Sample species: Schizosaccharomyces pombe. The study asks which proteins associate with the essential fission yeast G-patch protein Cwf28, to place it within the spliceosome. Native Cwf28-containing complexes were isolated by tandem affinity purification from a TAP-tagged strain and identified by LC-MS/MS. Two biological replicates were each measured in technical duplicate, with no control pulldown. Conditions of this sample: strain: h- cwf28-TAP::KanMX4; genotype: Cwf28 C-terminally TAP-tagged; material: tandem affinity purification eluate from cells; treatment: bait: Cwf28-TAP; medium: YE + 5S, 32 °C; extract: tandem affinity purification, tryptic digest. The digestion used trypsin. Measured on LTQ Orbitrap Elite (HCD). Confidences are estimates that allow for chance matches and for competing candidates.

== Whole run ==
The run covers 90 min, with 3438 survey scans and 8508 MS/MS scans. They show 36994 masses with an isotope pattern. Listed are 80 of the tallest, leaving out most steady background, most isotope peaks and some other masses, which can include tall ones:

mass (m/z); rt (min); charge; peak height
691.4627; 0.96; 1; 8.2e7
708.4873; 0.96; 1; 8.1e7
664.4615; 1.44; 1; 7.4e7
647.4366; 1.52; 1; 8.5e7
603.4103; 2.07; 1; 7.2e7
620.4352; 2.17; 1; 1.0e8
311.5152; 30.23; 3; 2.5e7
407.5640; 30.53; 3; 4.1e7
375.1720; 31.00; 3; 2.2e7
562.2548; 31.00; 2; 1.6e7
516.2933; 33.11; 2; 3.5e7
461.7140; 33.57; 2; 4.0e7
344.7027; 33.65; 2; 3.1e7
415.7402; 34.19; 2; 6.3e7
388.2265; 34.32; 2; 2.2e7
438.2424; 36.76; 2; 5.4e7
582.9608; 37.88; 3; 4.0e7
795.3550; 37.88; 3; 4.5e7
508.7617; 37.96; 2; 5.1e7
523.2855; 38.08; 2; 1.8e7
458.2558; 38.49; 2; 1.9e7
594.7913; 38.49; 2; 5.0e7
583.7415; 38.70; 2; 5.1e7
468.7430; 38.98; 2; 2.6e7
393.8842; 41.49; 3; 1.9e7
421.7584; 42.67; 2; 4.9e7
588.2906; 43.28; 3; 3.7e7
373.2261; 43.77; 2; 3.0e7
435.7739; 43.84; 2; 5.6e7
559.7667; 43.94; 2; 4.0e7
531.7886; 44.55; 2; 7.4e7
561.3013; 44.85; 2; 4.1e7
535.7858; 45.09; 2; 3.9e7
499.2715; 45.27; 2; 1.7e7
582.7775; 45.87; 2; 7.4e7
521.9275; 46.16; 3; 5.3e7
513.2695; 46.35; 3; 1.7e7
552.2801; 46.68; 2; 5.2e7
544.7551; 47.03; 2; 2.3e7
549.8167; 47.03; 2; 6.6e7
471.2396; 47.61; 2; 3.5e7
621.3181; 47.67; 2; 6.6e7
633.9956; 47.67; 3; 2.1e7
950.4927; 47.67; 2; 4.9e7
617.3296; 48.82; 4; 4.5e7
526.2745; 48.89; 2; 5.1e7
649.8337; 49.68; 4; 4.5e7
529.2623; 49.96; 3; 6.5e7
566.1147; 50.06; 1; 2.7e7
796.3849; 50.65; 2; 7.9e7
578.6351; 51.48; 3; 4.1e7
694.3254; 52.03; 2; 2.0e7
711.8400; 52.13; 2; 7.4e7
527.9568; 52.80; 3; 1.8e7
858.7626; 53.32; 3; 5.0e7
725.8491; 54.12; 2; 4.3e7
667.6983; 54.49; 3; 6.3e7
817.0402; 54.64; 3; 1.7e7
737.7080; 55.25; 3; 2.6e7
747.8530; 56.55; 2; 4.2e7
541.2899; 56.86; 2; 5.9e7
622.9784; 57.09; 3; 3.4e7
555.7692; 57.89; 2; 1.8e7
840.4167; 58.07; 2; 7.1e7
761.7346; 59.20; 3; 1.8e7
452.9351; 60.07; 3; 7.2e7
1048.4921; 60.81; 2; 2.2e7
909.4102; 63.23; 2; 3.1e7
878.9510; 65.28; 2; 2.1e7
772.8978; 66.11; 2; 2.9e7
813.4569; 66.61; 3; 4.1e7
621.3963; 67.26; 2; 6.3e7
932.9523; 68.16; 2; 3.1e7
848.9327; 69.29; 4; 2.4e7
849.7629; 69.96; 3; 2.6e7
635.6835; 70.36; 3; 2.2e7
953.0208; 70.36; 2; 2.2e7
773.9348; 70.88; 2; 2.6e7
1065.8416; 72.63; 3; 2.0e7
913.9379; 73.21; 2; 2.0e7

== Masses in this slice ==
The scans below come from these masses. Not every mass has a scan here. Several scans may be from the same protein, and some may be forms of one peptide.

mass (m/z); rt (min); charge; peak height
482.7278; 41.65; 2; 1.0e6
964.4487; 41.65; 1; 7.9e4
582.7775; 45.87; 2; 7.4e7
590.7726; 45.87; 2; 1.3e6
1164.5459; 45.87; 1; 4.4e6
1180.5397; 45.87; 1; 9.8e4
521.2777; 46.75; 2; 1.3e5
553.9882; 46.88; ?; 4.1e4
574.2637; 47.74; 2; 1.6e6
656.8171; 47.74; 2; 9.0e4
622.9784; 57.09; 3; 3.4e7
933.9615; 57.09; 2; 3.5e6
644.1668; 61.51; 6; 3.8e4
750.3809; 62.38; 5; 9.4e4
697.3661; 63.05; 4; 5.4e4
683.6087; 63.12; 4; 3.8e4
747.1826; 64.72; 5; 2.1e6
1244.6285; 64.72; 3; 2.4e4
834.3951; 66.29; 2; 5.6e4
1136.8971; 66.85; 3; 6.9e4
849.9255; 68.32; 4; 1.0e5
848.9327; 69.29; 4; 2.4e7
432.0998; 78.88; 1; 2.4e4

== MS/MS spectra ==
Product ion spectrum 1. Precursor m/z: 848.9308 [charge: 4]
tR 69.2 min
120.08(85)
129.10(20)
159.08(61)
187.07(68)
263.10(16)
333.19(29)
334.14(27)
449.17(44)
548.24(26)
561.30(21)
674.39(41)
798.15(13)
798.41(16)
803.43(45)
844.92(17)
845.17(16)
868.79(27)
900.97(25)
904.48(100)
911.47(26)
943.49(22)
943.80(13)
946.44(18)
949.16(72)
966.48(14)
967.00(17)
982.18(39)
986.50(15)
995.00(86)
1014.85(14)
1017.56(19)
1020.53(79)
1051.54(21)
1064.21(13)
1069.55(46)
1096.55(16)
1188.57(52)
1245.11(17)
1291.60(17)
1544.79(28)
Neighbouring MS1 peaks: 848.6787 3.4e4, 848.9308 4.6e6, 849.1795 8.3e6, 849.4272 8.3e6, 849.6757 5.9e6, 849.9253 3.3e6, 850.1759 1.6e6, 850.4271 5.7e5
Suggested sequence: DAFDVNQRPTFLGMGAKPVDSELTELDIWK
How sure: 90%
Source protein: Pre-mRNA-splicing factor cwf28 (cwf28, O43031)
Explained peaks: {"immonium F": 120.08, "y1-H2O": 129.10, "a2": 159.08, "b2": 187.07, "int. FD": 263.10, "y2": 333.19, "b3": 334.14, "b4": 449.17, "b5": 548.24, "y4": 561.30, "y5": 674.39, "y6": 803.43, "y16++": 900.97, "y7": 904.48, "b8": 946.44, "y25+++": 949.16, "y17++": 966.48, "y26+++": 982.18, "y18-NH3++": 986.50, "y18++": 995.00, "y8": 1017.56, "y27+++": 1020.53, "y19++": 1051.54, "y28+++": 1069.55, "b22++": 1188.57, "b23++": 1245.11, "b11": 1291.60, "y13": 1544.79}

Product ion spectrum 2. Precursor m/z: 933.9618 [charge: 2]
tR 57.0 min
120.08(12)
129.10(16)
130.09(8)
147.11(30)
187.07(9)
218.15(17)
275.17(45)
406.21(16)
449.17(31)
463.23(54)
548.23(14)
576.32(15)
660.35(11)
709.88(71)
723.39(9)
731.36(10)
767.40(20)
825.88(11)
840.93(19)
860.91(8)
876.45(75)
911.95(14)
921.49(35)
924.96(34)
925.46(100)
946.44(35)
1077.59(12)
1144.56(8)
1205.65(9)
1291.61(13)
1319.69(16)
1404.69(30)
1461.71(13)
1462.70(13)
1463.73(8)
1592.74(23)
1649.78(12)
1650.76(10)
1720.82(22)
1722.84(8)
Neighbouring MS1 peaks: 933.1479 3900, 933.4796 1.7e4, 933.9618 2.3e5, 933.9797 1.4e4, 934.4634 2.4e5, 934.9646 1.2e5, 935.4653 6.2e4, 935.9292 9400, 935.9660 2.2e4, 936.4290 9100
Relative to scan 1, the neutral mass is about 1525.79 Da lighter. Shared peaks include scan 1's b2, b4, b5, b8 and b11.
Suggested sequence: DAFDVNQRPTFLGMGAK
How sure: 99%
Source protein: Pre-mRNA-splicing factor cwf28 (cwf28, O43031)
Explained peaks: {"immonium F": 120.08, "y1-H2O": 129.10, "y1-NH3": 130.09, "y1": 147.11, "b2": 187.07, "y2": 218.15, "y3": 275.17, "y4": 406.21, "b4": 449.17, "y5": 463.23, "b5": 548.23, "y6": 576.32, "y12++": 660.35, "y13++": 709.88, "y7": 723.39, "b13++": 731.36, "y14++": 767.40, "y15++": 840.93, "b16++": 860.91, "y16++": 876.45, "y9": 921.49, "precursor-H2O++": 924.96, "precursor-NH3++": 925.46, "b8": 946.44, "y10": 1077.59, "y11": 1205.65, "b11": 1291.61, "y12": 1319.69, "b12": 1404.69, "b13": 1461.71, "b14": 1592.74, "b15": 1649.78, "b16": 1720.82}

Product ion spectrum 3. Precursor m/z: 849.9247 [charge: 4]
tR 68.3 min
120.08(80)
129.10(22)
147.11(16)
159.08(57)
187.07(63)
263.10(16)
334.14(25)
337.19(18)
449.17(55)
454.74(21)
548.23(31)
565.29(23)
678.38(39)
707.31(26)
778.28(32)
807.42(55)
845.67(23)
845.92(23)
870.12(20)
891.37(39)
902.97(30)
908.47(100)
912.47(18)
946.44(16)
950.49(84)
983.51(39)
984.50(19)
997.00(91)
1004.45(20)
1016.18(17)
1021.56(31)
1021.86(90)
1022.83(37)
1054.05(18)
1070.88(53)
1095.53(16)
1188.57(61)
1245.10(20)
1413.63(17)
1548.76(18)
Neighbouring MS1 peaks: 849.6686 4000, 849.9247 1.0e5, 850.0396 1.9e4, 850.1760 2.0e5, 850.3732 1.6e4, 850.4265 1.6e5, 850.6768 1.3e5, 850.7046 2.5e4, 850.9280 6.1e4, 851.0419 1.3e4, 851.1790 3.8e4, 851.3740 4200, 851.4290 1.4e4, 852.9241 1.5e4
Compared with scan 1, this peptide measures about 3.98 Da heavier. The peaks in common include scan 1's b2, b3, b4, b5, b8, b22++ and b23++. Shifted by that mass, divided by the ion's charge: that scan's y4 to 565.29, y6 to 807.42, y7 to 908.47, y13 to 1548.76, y16++ to 902.97.
Suggested sequence: DAFDVNQRPTFLGMGAKPVDSELTELDIW[Trp->Kynurenin]K
How sure: 90%
Source protein: Pre-mRNA-splicing factor cwf28 (cwf28, O43031)
Explained peaks: {"immonium F": 120.08, "y1-H2O": 129.10, "y1": 147.11, "a2": 159.08, "b2": 187.07, "int. FD": 263.10, "b3": 334.14, "y2": 337.19, "b4": 449.17, "y7++": 454.74, "b5": 548.23, "y4": 565.29, "y5": 678.38, "y6": 807.42, "precursor-NH3++++": 845.67, "precursor-NH3++++ M+1": 845.92, "y16++": 902.97, "y7": 908.47, "y24+++": 912.47, "b8": 946.44, "y25+++": 950.49, "y26+++": 983.51, "y18++": 997.00, "y8": 1021.56, "y27+++": 1021.86, "y28+++": 1070.88, "b22++": 1188.57, "b23++": 1245.10, "y13": 1548.76}

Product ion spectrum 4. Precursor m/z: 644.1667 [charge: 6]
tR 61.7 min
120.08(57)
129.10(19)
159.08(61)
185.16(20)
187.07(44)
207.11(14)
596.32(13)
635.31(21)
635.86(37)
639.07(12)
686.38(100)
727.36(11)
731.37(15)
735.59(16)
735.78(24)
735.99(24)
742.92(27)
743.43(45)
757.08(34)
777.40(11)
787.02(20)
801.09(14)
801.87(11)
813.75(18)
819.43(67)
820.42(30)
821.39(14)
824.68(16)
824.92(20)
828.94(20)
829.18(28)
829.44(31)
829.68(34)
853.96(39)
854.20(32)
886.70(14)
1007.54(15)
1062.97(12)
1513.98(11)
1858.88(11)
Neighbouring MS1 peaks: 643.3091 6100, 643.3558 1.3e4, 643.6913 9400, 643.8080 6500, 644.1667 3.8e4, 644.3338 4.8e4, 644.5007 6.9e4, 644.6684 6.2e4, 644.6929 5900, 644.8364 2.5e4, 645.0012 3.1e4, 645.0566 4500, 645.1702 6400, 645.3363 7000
Suggested sequence: DAFDVNQRPTFLGMGAKPVDSELTELDIWKNPKK
How sure: 60%
Source protein: Pre-mRNA-splicing factor cwf28 (cwf28, O43031), if the peptide is right
Explained peaks: {"immonium F": 120.08, "y1-H2O": 129.10, "a2": 159.08, "b2": 187.07, "y10++": 635.86, "y11++": 686.38, "y12++": 742.92, "y22+++": 819.43}

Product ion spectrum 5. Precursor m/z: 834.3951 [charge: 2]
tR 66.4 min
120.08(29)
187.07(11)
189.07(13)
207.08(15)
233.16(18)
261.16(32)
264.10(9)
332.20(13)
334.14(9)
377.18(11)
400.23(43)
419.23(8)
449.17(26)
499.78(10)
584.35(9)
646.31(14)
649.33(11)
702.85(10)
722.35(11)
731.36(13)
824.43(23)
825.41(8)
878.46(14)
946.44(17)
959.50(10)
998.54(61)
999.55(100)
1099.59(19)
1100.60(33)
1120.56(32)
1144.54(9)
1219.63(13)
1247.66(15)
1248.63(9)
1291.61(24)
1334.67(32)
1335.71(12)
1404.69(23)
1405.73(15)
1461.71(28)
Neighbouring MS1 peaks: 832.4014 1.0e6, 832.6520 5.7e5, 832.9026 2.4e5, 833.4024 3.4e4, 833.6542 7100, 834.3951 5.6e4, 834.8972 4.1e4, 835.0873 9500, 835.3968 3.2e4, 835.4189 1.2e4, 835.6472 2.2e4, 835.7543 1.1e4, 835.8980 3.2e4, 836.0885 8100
Against scan 2, the neutral mass is about 199.13 Da lighter. The peaks in common include that scan's b2, b4, b8, b11, b12, b13 and b13++. Moved by the same mass: that scan's y4 to 207.08 (y2 here), y5 to 264.10 (y3 here), y6 to 377.18 (y4 here), y9 to 722.35 (y7 here), y10 to 878.46 (y8 here).
Suggested sequence: DAFDVNQRPTFLGMG
How sure: 99%
Source protein: Pre-mRNA-splicing factor cwf28 (cwf28, O43031)
Explained peaks: {"immonium F": 120.08, "b2": 187.07, "y2-H2O": 189.07, "y2": 207.08, "int. FL-CO": 233.16, "int. FL": 261.16, "y3": 264.10, "b3": 334.14, "y4": 377.18, "int. TFLG": 419.23, "b4": 449.17, "b11++": 646.31, "b12++": 702.85, "y7": 722.35, "b13++": 731.36, "y8": 878.46, "b8": 946.44, "y10": 1120.56, "b10": 1144.54, "y11": 1219.63, "b11": 1291.61, "b12": 1404.69, "b13": 1461.71}

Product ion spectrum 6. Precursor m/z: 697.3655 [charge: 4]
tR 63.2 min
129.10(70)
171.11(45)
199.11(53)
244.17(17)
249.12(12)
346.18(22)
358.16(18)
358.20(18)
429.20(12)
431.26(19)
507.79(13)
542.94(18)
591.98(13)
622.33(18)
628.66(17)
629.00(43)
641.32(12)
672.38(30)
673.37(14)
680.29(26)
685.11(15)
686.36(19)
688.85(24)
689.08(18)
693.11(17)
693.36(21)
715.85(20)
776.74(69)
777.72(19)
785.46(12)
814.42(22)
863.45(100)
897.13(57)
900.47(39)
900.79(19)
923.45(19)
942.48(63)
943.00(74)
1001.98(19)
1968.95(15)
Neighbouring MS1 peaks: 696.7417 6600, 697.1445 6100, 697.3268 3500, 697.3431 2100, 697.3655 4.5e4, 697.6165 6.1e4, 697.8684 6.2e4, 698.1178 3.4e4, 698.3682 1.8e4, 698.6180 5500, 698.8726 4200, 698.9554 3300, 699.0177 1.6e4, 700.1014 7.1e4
Suggested sequence: PTFLGMGAKPVDSELTELDIWKNPK
How sure: 90%
Source protein: Pre-mRNA-splicing factor cwf28 (cwf28, O43031)
Explained peaks: {"y1-H2O": 129.10, "a2": 171.11, "b2": 199.11, "y2": 244.17, "int. TF": 249.12, "b3": 346.18, "int. ELD": 358.16, "y3": 358.20, "y10++": 622.33, "y16+++": 628.66, "y5": 672.38, "precursor-NH3++++": 693.11, "precursor-NH3++++ M+1": 693.36, "b14++": 715.85, "y21+++": 776.74, "y6": 785.46, "y22+++": 814.42, "y23+++": 863.45, "y24+++": 897.13, "y16++": 942.48}

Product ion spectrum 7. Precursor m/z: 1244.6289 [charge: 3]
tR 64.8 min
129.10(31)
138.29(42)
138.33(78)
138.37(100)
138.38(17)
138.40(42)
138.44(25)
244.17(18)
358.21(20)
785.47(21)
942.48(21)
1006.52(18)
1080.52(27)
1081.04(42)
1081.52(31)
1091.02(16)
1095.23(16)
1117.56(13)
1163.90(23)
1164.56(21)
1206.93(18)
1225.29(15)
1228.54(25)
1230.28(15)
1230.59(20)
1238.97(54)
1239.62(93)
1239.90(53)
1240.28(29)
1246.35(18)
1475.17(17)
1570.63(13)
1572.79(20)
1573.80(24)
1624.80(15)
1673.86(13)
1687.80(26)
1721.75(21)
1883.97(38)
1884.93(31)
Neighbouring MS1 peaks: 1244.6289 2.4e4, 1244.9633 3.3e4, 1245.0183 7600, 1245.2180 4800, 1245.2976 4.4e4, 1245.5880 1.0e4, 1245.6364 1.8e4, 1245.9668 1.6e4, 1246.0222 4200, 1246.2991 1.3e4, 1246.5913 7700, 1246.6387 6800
Compared with scan 6, this peptide measures about 945.43 Da heavier. The peaks in common include that scan's y2, y3, y6 and y16++.
Suggested sequence: DAFDVNQRPTFLGMGAKPVDSELTELDIWKNPK
How sure: 60%
Source protein: Pre-mRNA-splicing factor cwf28 (cwf28, O43031), if the peptide is right
Explained peaks: {"y1-H2O": 129.10, "y2": 244.17, "y3": 358.21, "y6": 785.47, "y16++": 942.48, "y17++": 1006.52, "b20++": 1080.52, "precursor-NH3+++": 1238.97, "y16": 1883.97}

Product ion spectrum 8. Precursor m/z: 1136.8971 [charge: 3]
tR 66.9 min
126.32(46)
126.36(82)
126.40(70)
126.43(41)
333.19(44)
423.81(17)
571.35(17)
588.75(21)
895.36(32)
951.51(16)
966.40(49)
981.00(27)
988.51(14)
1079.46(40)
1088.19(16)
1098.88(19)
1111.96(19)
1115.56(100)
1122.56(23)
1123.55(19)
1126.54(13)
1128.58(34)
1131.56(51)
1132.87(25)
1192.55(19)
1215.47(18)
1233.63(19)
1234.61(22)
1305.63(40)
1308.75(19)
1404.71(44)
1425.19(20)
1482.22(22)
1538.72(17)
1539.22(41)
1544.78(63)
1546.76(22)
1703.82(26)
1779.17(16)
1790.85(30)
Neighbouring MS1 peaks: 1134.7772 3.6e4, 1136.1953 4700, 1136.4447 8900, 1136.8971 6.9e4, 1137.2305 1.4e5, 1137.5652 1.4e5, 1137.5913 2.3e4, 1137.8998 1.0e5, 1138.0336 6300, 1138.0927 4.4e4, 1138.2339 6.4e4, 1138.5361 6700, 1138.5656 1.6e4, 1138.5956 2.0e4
Suggested sequence: DAFDVNQRPTFLGM[Oxidation]GAKPVDSELTELDIWK
How sure: 60%
Source protein: Pre-mRNA-splicing factor cwf28 (cwf28, O43031), if the peptide is right
Explained peaks: {"y2": 333.19, "precursor-CH4SO+++": 1115.56, "b21-NH3++": 1123.55, "b10-H2O": 1126.54, "y9-H2O": 1128.58, "y10": 1233.63, "b12": 1404.71, "b27++": 1482.22, "b28++": 1538.72, "b28++ M+1": 1539.22, "y13": 1544.78}

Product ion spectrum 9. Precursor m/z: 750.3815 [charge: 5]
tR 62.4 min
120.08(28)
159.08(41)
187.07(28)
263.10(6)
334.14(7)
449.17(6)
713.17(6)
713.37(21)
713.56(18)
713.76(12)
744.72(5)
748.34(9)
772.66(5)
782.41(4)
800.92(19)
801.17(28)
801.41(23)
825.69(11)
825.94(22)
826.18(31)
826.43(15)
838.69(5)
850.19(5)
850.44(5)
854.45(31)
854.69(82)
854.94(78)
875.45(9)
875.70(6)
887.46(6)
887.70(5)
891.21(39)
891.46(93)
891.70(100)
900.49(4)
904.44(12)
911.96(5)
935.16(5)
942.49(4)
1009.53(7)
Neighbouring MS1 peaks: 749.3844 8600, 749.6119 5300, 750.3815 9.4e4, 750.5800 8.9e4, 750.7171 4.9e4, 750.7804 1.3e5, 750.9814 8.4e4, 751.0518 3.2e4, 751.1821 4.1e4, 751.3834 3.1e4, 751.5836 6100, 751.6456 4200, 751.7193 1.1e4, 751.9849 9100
Against scan 1, the neutral mass is about 355.18 Da heavier. Recurring here: scan 1's b2, b3 and b4.
Suggested sequence: DAFDVNQRPTFLGM[Oxidation]GAKPVDSELTELDIWKNPK
How sure: 60%
Source protein: Pre-mRNA-splicing factor cwf28 (cwf28, O43031), if the peptide is right
Explained peaks: {"immonium F": 120.08, "a2": 159.08, "b2": 187.07, "b3": 334.14, "b4": 449.17, "y7": 900.49, "y16++": 942.49}

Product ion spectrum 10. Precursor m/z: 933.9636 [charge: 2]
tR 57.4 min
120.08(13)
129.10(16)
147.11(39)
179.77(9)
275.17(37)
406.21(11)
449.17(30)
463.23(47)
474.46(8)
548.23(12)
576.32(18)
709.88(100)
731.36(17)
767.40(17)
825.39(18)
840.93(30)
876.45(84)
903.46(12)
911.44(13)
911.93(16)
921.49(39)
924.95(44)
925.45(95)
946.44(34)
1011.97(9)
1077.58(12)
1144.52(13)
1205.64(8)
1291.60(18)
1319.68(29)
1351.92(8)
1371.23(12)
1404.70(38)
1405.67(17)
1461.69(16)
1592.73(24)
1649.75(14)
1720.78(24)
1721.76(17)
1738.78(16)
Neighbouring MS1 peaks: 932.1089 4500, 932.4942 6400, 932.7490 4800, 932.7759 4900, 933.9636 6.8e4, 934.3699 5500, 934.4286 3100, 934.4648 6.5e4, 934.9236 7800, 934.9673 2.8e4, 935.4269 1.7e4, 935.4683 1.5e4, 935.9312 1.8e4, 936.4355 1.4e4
Same precursor as scan 2 and at about the same time. The peaks in common include scan 2's y9, y10, y11, y12, y13++, y14++, y15++ and y16++.
Suggested sequence: DAFDVNQRPTFLGMGAK
How sure: 99%
Source protein: Pre-mRNA-splicing factor cwf28 (cwf28, O43031)
Explained peaks: {"immonium F": 120.08, "y1-H2O": 129.10, "y1": 147.11, "y3": 275.17, "y4": 406.21, "b4": 449.17, "y5": 463.23, "b5": 548.23, "y6": 576.32, "y13++": 709.88, "b13++": 731.36, "y14++": 767.40, "b15++": 825.39, "y15++": 840.93, "y16++": 876.45, "y9": 921.49, "precursor-H2O++": 924.95, "precursor-NH3++": 925.45, "b8": 946.44, "y10": 1077.58, "b10": 1144.52, "y11": 1205.64, "b11": 1291.60, "y12": 1319.68, "b12": 1404.70, "b13": 1461.69, "b14": 1592.73, "b15": 1649.75, "b16": 1720.78}

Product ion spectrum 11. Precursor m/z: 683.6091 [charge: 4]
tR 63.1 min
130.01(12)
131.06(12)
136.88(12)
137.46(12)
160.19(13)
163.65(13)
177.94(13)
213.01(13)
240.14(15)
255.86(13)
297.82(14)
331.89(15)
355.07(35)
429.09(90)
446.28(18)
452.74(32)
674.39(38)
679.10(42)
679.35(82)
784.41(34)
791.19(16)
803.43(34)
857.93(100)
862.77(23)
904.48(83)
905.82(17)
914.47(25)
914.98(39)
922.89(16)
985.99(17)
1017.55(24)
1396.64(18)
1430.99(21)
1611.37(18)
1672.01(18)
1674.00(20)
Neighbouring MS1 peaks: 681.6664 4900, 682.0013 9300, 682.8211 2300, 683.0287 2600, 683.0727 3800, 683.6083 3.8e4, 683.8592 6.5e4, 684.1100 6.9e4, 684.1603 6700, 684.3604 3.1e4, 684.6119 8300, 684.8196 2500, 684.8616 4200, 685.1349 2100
Against scan 1, this peptide measures about 661.29 Da lighter. Recurring here: scan 1's y5, y6, y7 and y8. Moved by the same mass, divided by the ion's charge: that scan's b22++ to 857.93 (b16++ here), b23++ to 914.47 (b17++ here).
Suggested sequence: QRPTFLGMGAKPVDSELTELDIWK
How sure: 60%
Source protein: Pre-mRNA-splicing factor cwf28 (cwf28, O43031), if the peptide is right
Explained peaks: {"y3": 446.28, "y7++": 452.74, "y5": 674.39, "precursor-H2O++++": 679.10, "precursor-NH3++++": 679.35, "b15-H2O++": 784.41, "y6": 803.43, "b16++": 857.93, "y7": 904.48, "b17++": 914.47, "b17++ M+1": 914.98, "y18-H2O++": 985.99, "y8": 1017.55}

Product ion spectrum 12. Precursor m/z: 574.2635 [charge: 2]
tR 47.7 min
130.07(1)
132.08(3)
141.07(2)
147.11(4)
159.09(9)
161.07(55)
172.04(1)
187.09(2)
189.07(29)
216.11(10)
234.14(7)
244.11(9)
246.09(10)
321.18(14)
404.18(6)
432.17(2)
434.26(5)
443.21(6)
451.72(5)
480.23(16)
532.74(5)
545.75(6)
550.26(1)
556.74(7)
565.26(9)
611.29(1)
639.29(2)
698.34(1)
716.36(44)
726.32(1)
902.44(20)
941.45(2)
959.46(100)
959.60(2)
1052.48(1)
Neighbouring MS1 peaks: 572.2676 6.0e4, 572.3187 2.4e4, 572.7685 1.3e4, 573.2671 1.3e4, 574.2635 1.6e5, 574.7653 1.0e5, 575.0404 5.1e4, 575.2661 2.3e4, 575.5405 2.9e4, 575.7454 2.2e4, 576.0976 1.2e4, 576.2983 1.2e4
Suggested sequence: GMGWN[Ammonia-loss]GQLSSK
How sure: 45%
Next best: GMGWNGQ[Ammonia-loss]LSSK, probability 30%
These differ only in where the modification sits.
Source protein: Pre-mRNA-splicing factor cwf28 (cwf28, O43031), if the peptide is right
Explained peaks (first sequence): {"y1": 147.11, "immonium W": 159.09, "a2": 161.07, "b2": 189.07, "int. GW-CO": 216.11, "y2": 234.14, "int. GW": 244.11, "b3": 246.09, "y3": 321.18, "a4": 404.18, "b4": 432.17, "y4": 434.26, "y8-NH3++": 443.21, "y8++": 451.72, "y9++": 480.23, "y10++": 545.75, "precursor-H2O++": 565.26, "y7": 716.36, "y8": 902.44, "y9-H2O": 941.45, "y9": 959.46}

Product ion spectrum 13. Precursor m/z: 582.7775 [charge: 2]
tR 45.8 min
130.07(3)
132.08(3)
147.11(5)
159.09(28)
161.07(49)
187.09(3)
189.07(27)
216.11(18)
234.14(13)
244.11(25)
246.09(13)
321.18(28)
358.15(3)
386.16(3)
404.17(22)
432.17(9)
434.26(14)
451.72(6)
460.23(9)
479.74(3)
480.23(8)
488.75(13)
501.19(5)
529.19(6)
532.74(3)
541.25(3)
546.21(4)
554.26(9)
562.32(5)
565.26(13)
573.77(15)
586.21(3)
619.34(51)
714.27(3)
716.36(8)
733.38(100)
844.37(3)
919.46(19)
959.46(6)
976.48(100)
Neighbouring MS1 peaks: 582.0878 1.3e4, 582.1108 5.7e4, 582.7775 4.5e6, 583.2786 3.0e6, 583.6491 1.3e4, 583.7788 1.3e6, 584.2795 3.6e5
Suggested sequence: GMGWNGQLSSK
How sure: 99%
Source protein: Pre-mRNA-splicing factor cwf28 (cwf28, O43031)
Explained peaks: {"y1": 147.11, "immonium W": 159.09, "a2": 161.07, "b2": 189.07, "int. GW-CO": 216.11, "y2": 234.14, "int. GW": 244.11, "b3": 246.09, "y3": 321.18, "int. GWN": 358.15, "a4": 404.17, "b4": 432.17, "y4": 434.26, "y8-NH3++": 451.72, "y8++": 460.23, "y9-H2O++": 479.74, "y9-NH3++": 480.23, "y9++": 488.75, "b5-NH3": 529.19, "b5": 546.21, "y10++": 554.26, "y5": 562.32, "precursor-H2O++": 573.77, "b6-NH3": 586.21, "y6": 619.34, "b7-NH3": 714.27, "y7-NH3": 716.36, "y7": 733.38, "b8": 844.37, "y8": 919.46, "y9-NH3": 959.46, "y9": 976.48}

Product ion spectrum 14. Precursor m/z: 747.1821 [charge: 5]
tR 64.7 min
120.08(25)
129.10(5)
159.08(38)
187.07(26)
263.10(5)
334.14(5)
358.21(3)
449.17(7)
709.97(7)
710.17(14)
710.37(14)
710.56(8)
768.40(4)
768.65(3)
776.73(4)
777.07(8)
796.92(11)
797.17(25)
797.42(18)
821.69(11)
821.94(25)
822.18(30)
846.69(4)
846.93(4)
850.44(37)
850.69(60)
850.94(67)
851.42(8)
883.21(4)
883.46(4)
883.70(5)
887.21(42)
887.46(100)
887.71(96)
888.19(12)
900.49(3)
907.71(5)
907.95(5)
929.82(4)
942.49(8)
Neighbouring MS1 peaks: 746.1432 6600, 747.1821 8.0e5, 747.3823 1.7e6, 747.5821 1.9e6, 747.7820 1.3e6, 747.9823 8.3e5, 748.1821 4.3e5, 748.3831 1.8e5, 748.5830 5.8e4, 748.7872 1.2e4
Against scan 1, the neutral mass is about 339.18 Da heavier. Recurring here: scan 1's b2, b3 and b4. Shifted by that mass: scan 1's y4 to 900.49 (y7 here).
Suggested sequence: DAFDVNQRPTFLGMGAKPVDSELTELDIWKNPK
How sure: 60%
Source protein: Pre-mRNA-splicing factor cwf28 (cwf28, O43031), if the peptide is right
Explained peaks: {"immonium F": 120.08, "y1-H2O": 129.10, "a2": 159.08, "b2": 187.07, "b3": 334.14, "y3": 358.21, "b4": 449.17, "y31^5": 709.97, "y31^5 M+1": 710.17, "y31^5 M+2": 710.37, "y31^5 M+3": 710.56, "y21+++": 776.73, "y21+++ M+1": 777.07, "y7-NH3": 883.46, "y7": 900.49, "y16++": 942.49}

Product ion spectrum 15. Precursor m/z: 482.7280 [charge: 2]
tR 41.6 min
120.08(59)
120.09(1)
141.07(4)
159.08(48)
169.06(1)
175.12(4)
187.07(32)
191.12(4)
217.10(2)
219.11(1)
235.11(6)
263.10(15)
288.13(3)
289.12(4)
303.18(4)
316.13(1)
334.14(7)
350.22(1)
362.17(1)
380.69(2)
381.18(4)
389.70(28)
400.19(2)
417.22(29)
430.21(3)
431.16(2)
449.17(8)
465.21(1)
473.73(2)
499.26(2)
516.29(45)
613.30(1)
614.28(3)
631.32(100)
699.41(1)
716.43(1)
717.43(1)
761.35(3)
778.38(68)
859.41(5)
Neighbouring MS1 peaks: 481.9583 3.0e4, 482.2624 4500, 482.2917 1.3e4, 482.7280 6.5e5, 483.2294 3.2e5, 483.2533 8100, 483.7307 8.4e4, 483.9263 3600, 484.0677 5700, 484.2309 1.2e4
Against scan 5, this peptide measures about 703.33 Da lighter. Shared peaks include that scan's b2, b3 and b4. Moved by the same mass: scan 5's y8 to 175.12 (y1 here), y10 to 417.22 (y3 here), y11 to 516.29 (y4 here).
Suggested sequence: DAFDVNQR
How sure: 99%
Source protein: Pre-mRNA-splicing factor cwf28 (cwf28, O43031)
Explained peaks: {"immonium F": 120.08, "a2": 159.08, "b2-H2O": 169.06, "y1": 175.12, "b2": 187.07, "int. AF-CO": 191.12, "int. AF": 219.11, "int. FD-CO": 235.11, "int. FD": 263.10, "y2": 303.18, "b3-H2O": 316.13, "b3": 334.14, "int. FDV": 362.17, "y6-H2O++": 380.69, "y6-NH3++": 381.18, "y6++": 389.70, "y3-NH3": 400.19, "y3": 417.22, "b4-H2O": 431.16, "b4": 449.17, "y4-NH3": 499.26, "y4": 516.29, "y5-H2O": 613.30, "y5-NH3": 614.28, "y5": 631.32, "y6-NH3": 761.35, "y6": 778.38}

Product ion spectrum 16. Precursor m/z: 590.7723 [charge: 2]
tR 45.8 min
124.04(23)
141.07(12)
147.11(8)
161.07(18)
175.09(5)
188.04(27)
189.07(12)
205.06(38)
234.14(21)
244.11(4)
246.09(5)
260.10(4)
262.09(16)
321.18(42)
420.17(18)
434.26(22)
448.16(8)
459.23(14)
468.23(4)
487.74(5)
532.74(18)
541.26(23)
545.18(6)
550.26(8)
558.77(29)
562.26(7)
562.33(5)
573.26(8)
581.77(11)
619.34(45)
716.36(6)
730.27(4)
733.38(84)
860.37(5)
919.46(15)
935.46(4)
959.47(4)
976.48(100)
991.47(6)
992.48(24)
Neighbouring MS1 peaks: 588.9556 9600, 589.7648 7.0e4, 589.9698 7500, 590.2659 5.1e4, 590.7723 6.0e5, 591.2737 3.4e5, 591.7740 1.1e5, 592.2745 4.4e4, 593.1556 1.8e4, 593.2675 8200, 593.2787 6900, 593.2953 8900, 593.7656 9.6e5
Against scan 13, the neutral mass is about 15.99 Da heavier. Shared peaks include scan 13's y1, y2, y3, y4, y6, y7, y8 and y9. Moved by the same mass, divided by the ion's charge: scan 13's b2 to 205.06, b3 to 262.09, b4 to 448.16, b8 to 860.37, y10++ to 562.26.
Suggested sequence: GM[Oxidation]GWNGQLSSK
How sure: 99%
Source protein: Pre-mRNA-splicing factor cwf28 (cwf28, O43031)
Explained peaks: {"b2-CH4SO": 141.07, "y1": 147.11, "b2": 205.06, "y2": 234.14, "int. GW": 244.11, "b3": 262.09, "y3": 321.18, "a4": 420.17, "y4": 434.26, "b4": 448.16, "b5-NH3": 545.18, "precursor-CH4SO++": 558.77, "y10++": 562.26, "precursor-H2O++": 581.77, "y6": 619.34, "y7-NH3": 716.36, "b7-NH3": 730.27, "y7": 733.38, "b8": 860.37, "y8": 919.46, "y9-NH3": 959.47, "y9": 976.48}

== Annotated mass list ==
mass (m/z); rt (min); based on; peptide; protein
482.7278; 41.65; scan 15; DAFDVNQR; cwf28
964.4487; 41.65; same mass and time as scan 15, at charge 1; DAFDVNQR; cwf28
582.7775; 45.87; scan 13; GMGWNGQLSSK; cwf28
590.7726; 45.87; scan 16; GM[Oxidation]GWNGQLSSK; cwf28
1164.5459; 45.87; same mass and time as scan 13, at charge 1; GMGWNGQLSSK; cwf28
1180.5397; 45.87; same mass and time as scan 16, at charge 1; GM[Oxidation]GWNGQLSSK; cwf28
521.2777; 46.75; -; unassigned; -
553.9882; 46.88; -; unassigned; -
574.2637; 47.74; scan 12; GMGWN[Ammonia-loss]GQLSSK (only a guess); cwf28, if the peptide is right
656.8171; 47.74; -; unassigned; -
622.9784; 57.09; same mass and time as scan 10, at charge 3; DAFDVNQRPTFLGMGAK; cwf28
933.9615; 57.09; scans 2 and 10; DAFDVNQRPTFLGMGAK; cwf28
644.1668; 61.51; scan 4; DAFDVNQRPTFLGMGAKPVDSELTELDIWKNPKK (uncertain); cwf28, if the peptide is right
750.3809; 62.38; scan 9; DAFDVNQRPTFLGM[Oxidation]GAKPVDSELTELDIWKNPK (uncertain); cwf28, if the peptide is right
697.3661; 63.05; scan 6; PTFLGMGAKPVDSELTELDIWKNPK; cwf28
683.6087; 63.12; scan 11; QRPTFLGMGAKPVDSELTELDIWK (uncertain); cwf28, if the peptide is right
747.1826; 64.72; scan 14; DAFDVNQRPTFLGMGAKPVDSELTELDIWKNPK (uncertain); cwf28, if the peptide is right
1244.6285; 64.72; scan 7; DAFDVNQRPTFLGMGAKPVDSELTELDIWKNPK (uncertain); cwf28, if the peptide is right
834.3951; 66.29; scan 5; DAFDVNQRPTFLGMG; cwf28
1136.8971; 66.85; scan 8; DAFDVNQRPTFLGM[Oxidation]GAKPVDSELTELDIWK (uncertain); cwf28, if the peptide is right
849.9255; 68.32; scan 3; DAFDVNQRPTFLGMGAKPVDSELTELDIW[Trp->Kynurenin]K; cwf28
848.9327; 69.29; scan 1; DAFDVNQRPTFLGMGAKPVDSELTELDIWK; cwf28
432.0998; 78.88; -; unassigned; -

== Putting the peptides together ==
- Scans 1, 2, 3, 5, 6, 10, 13, 15 and 16: 6 peptides of Pre-mRNA-splicing factor cwf28 (cwf28, O43031). These scans cover residues 203-246 of its 381 residues. Scans 4, 7, 8, 9, 11, 12 and 14 may belong here too.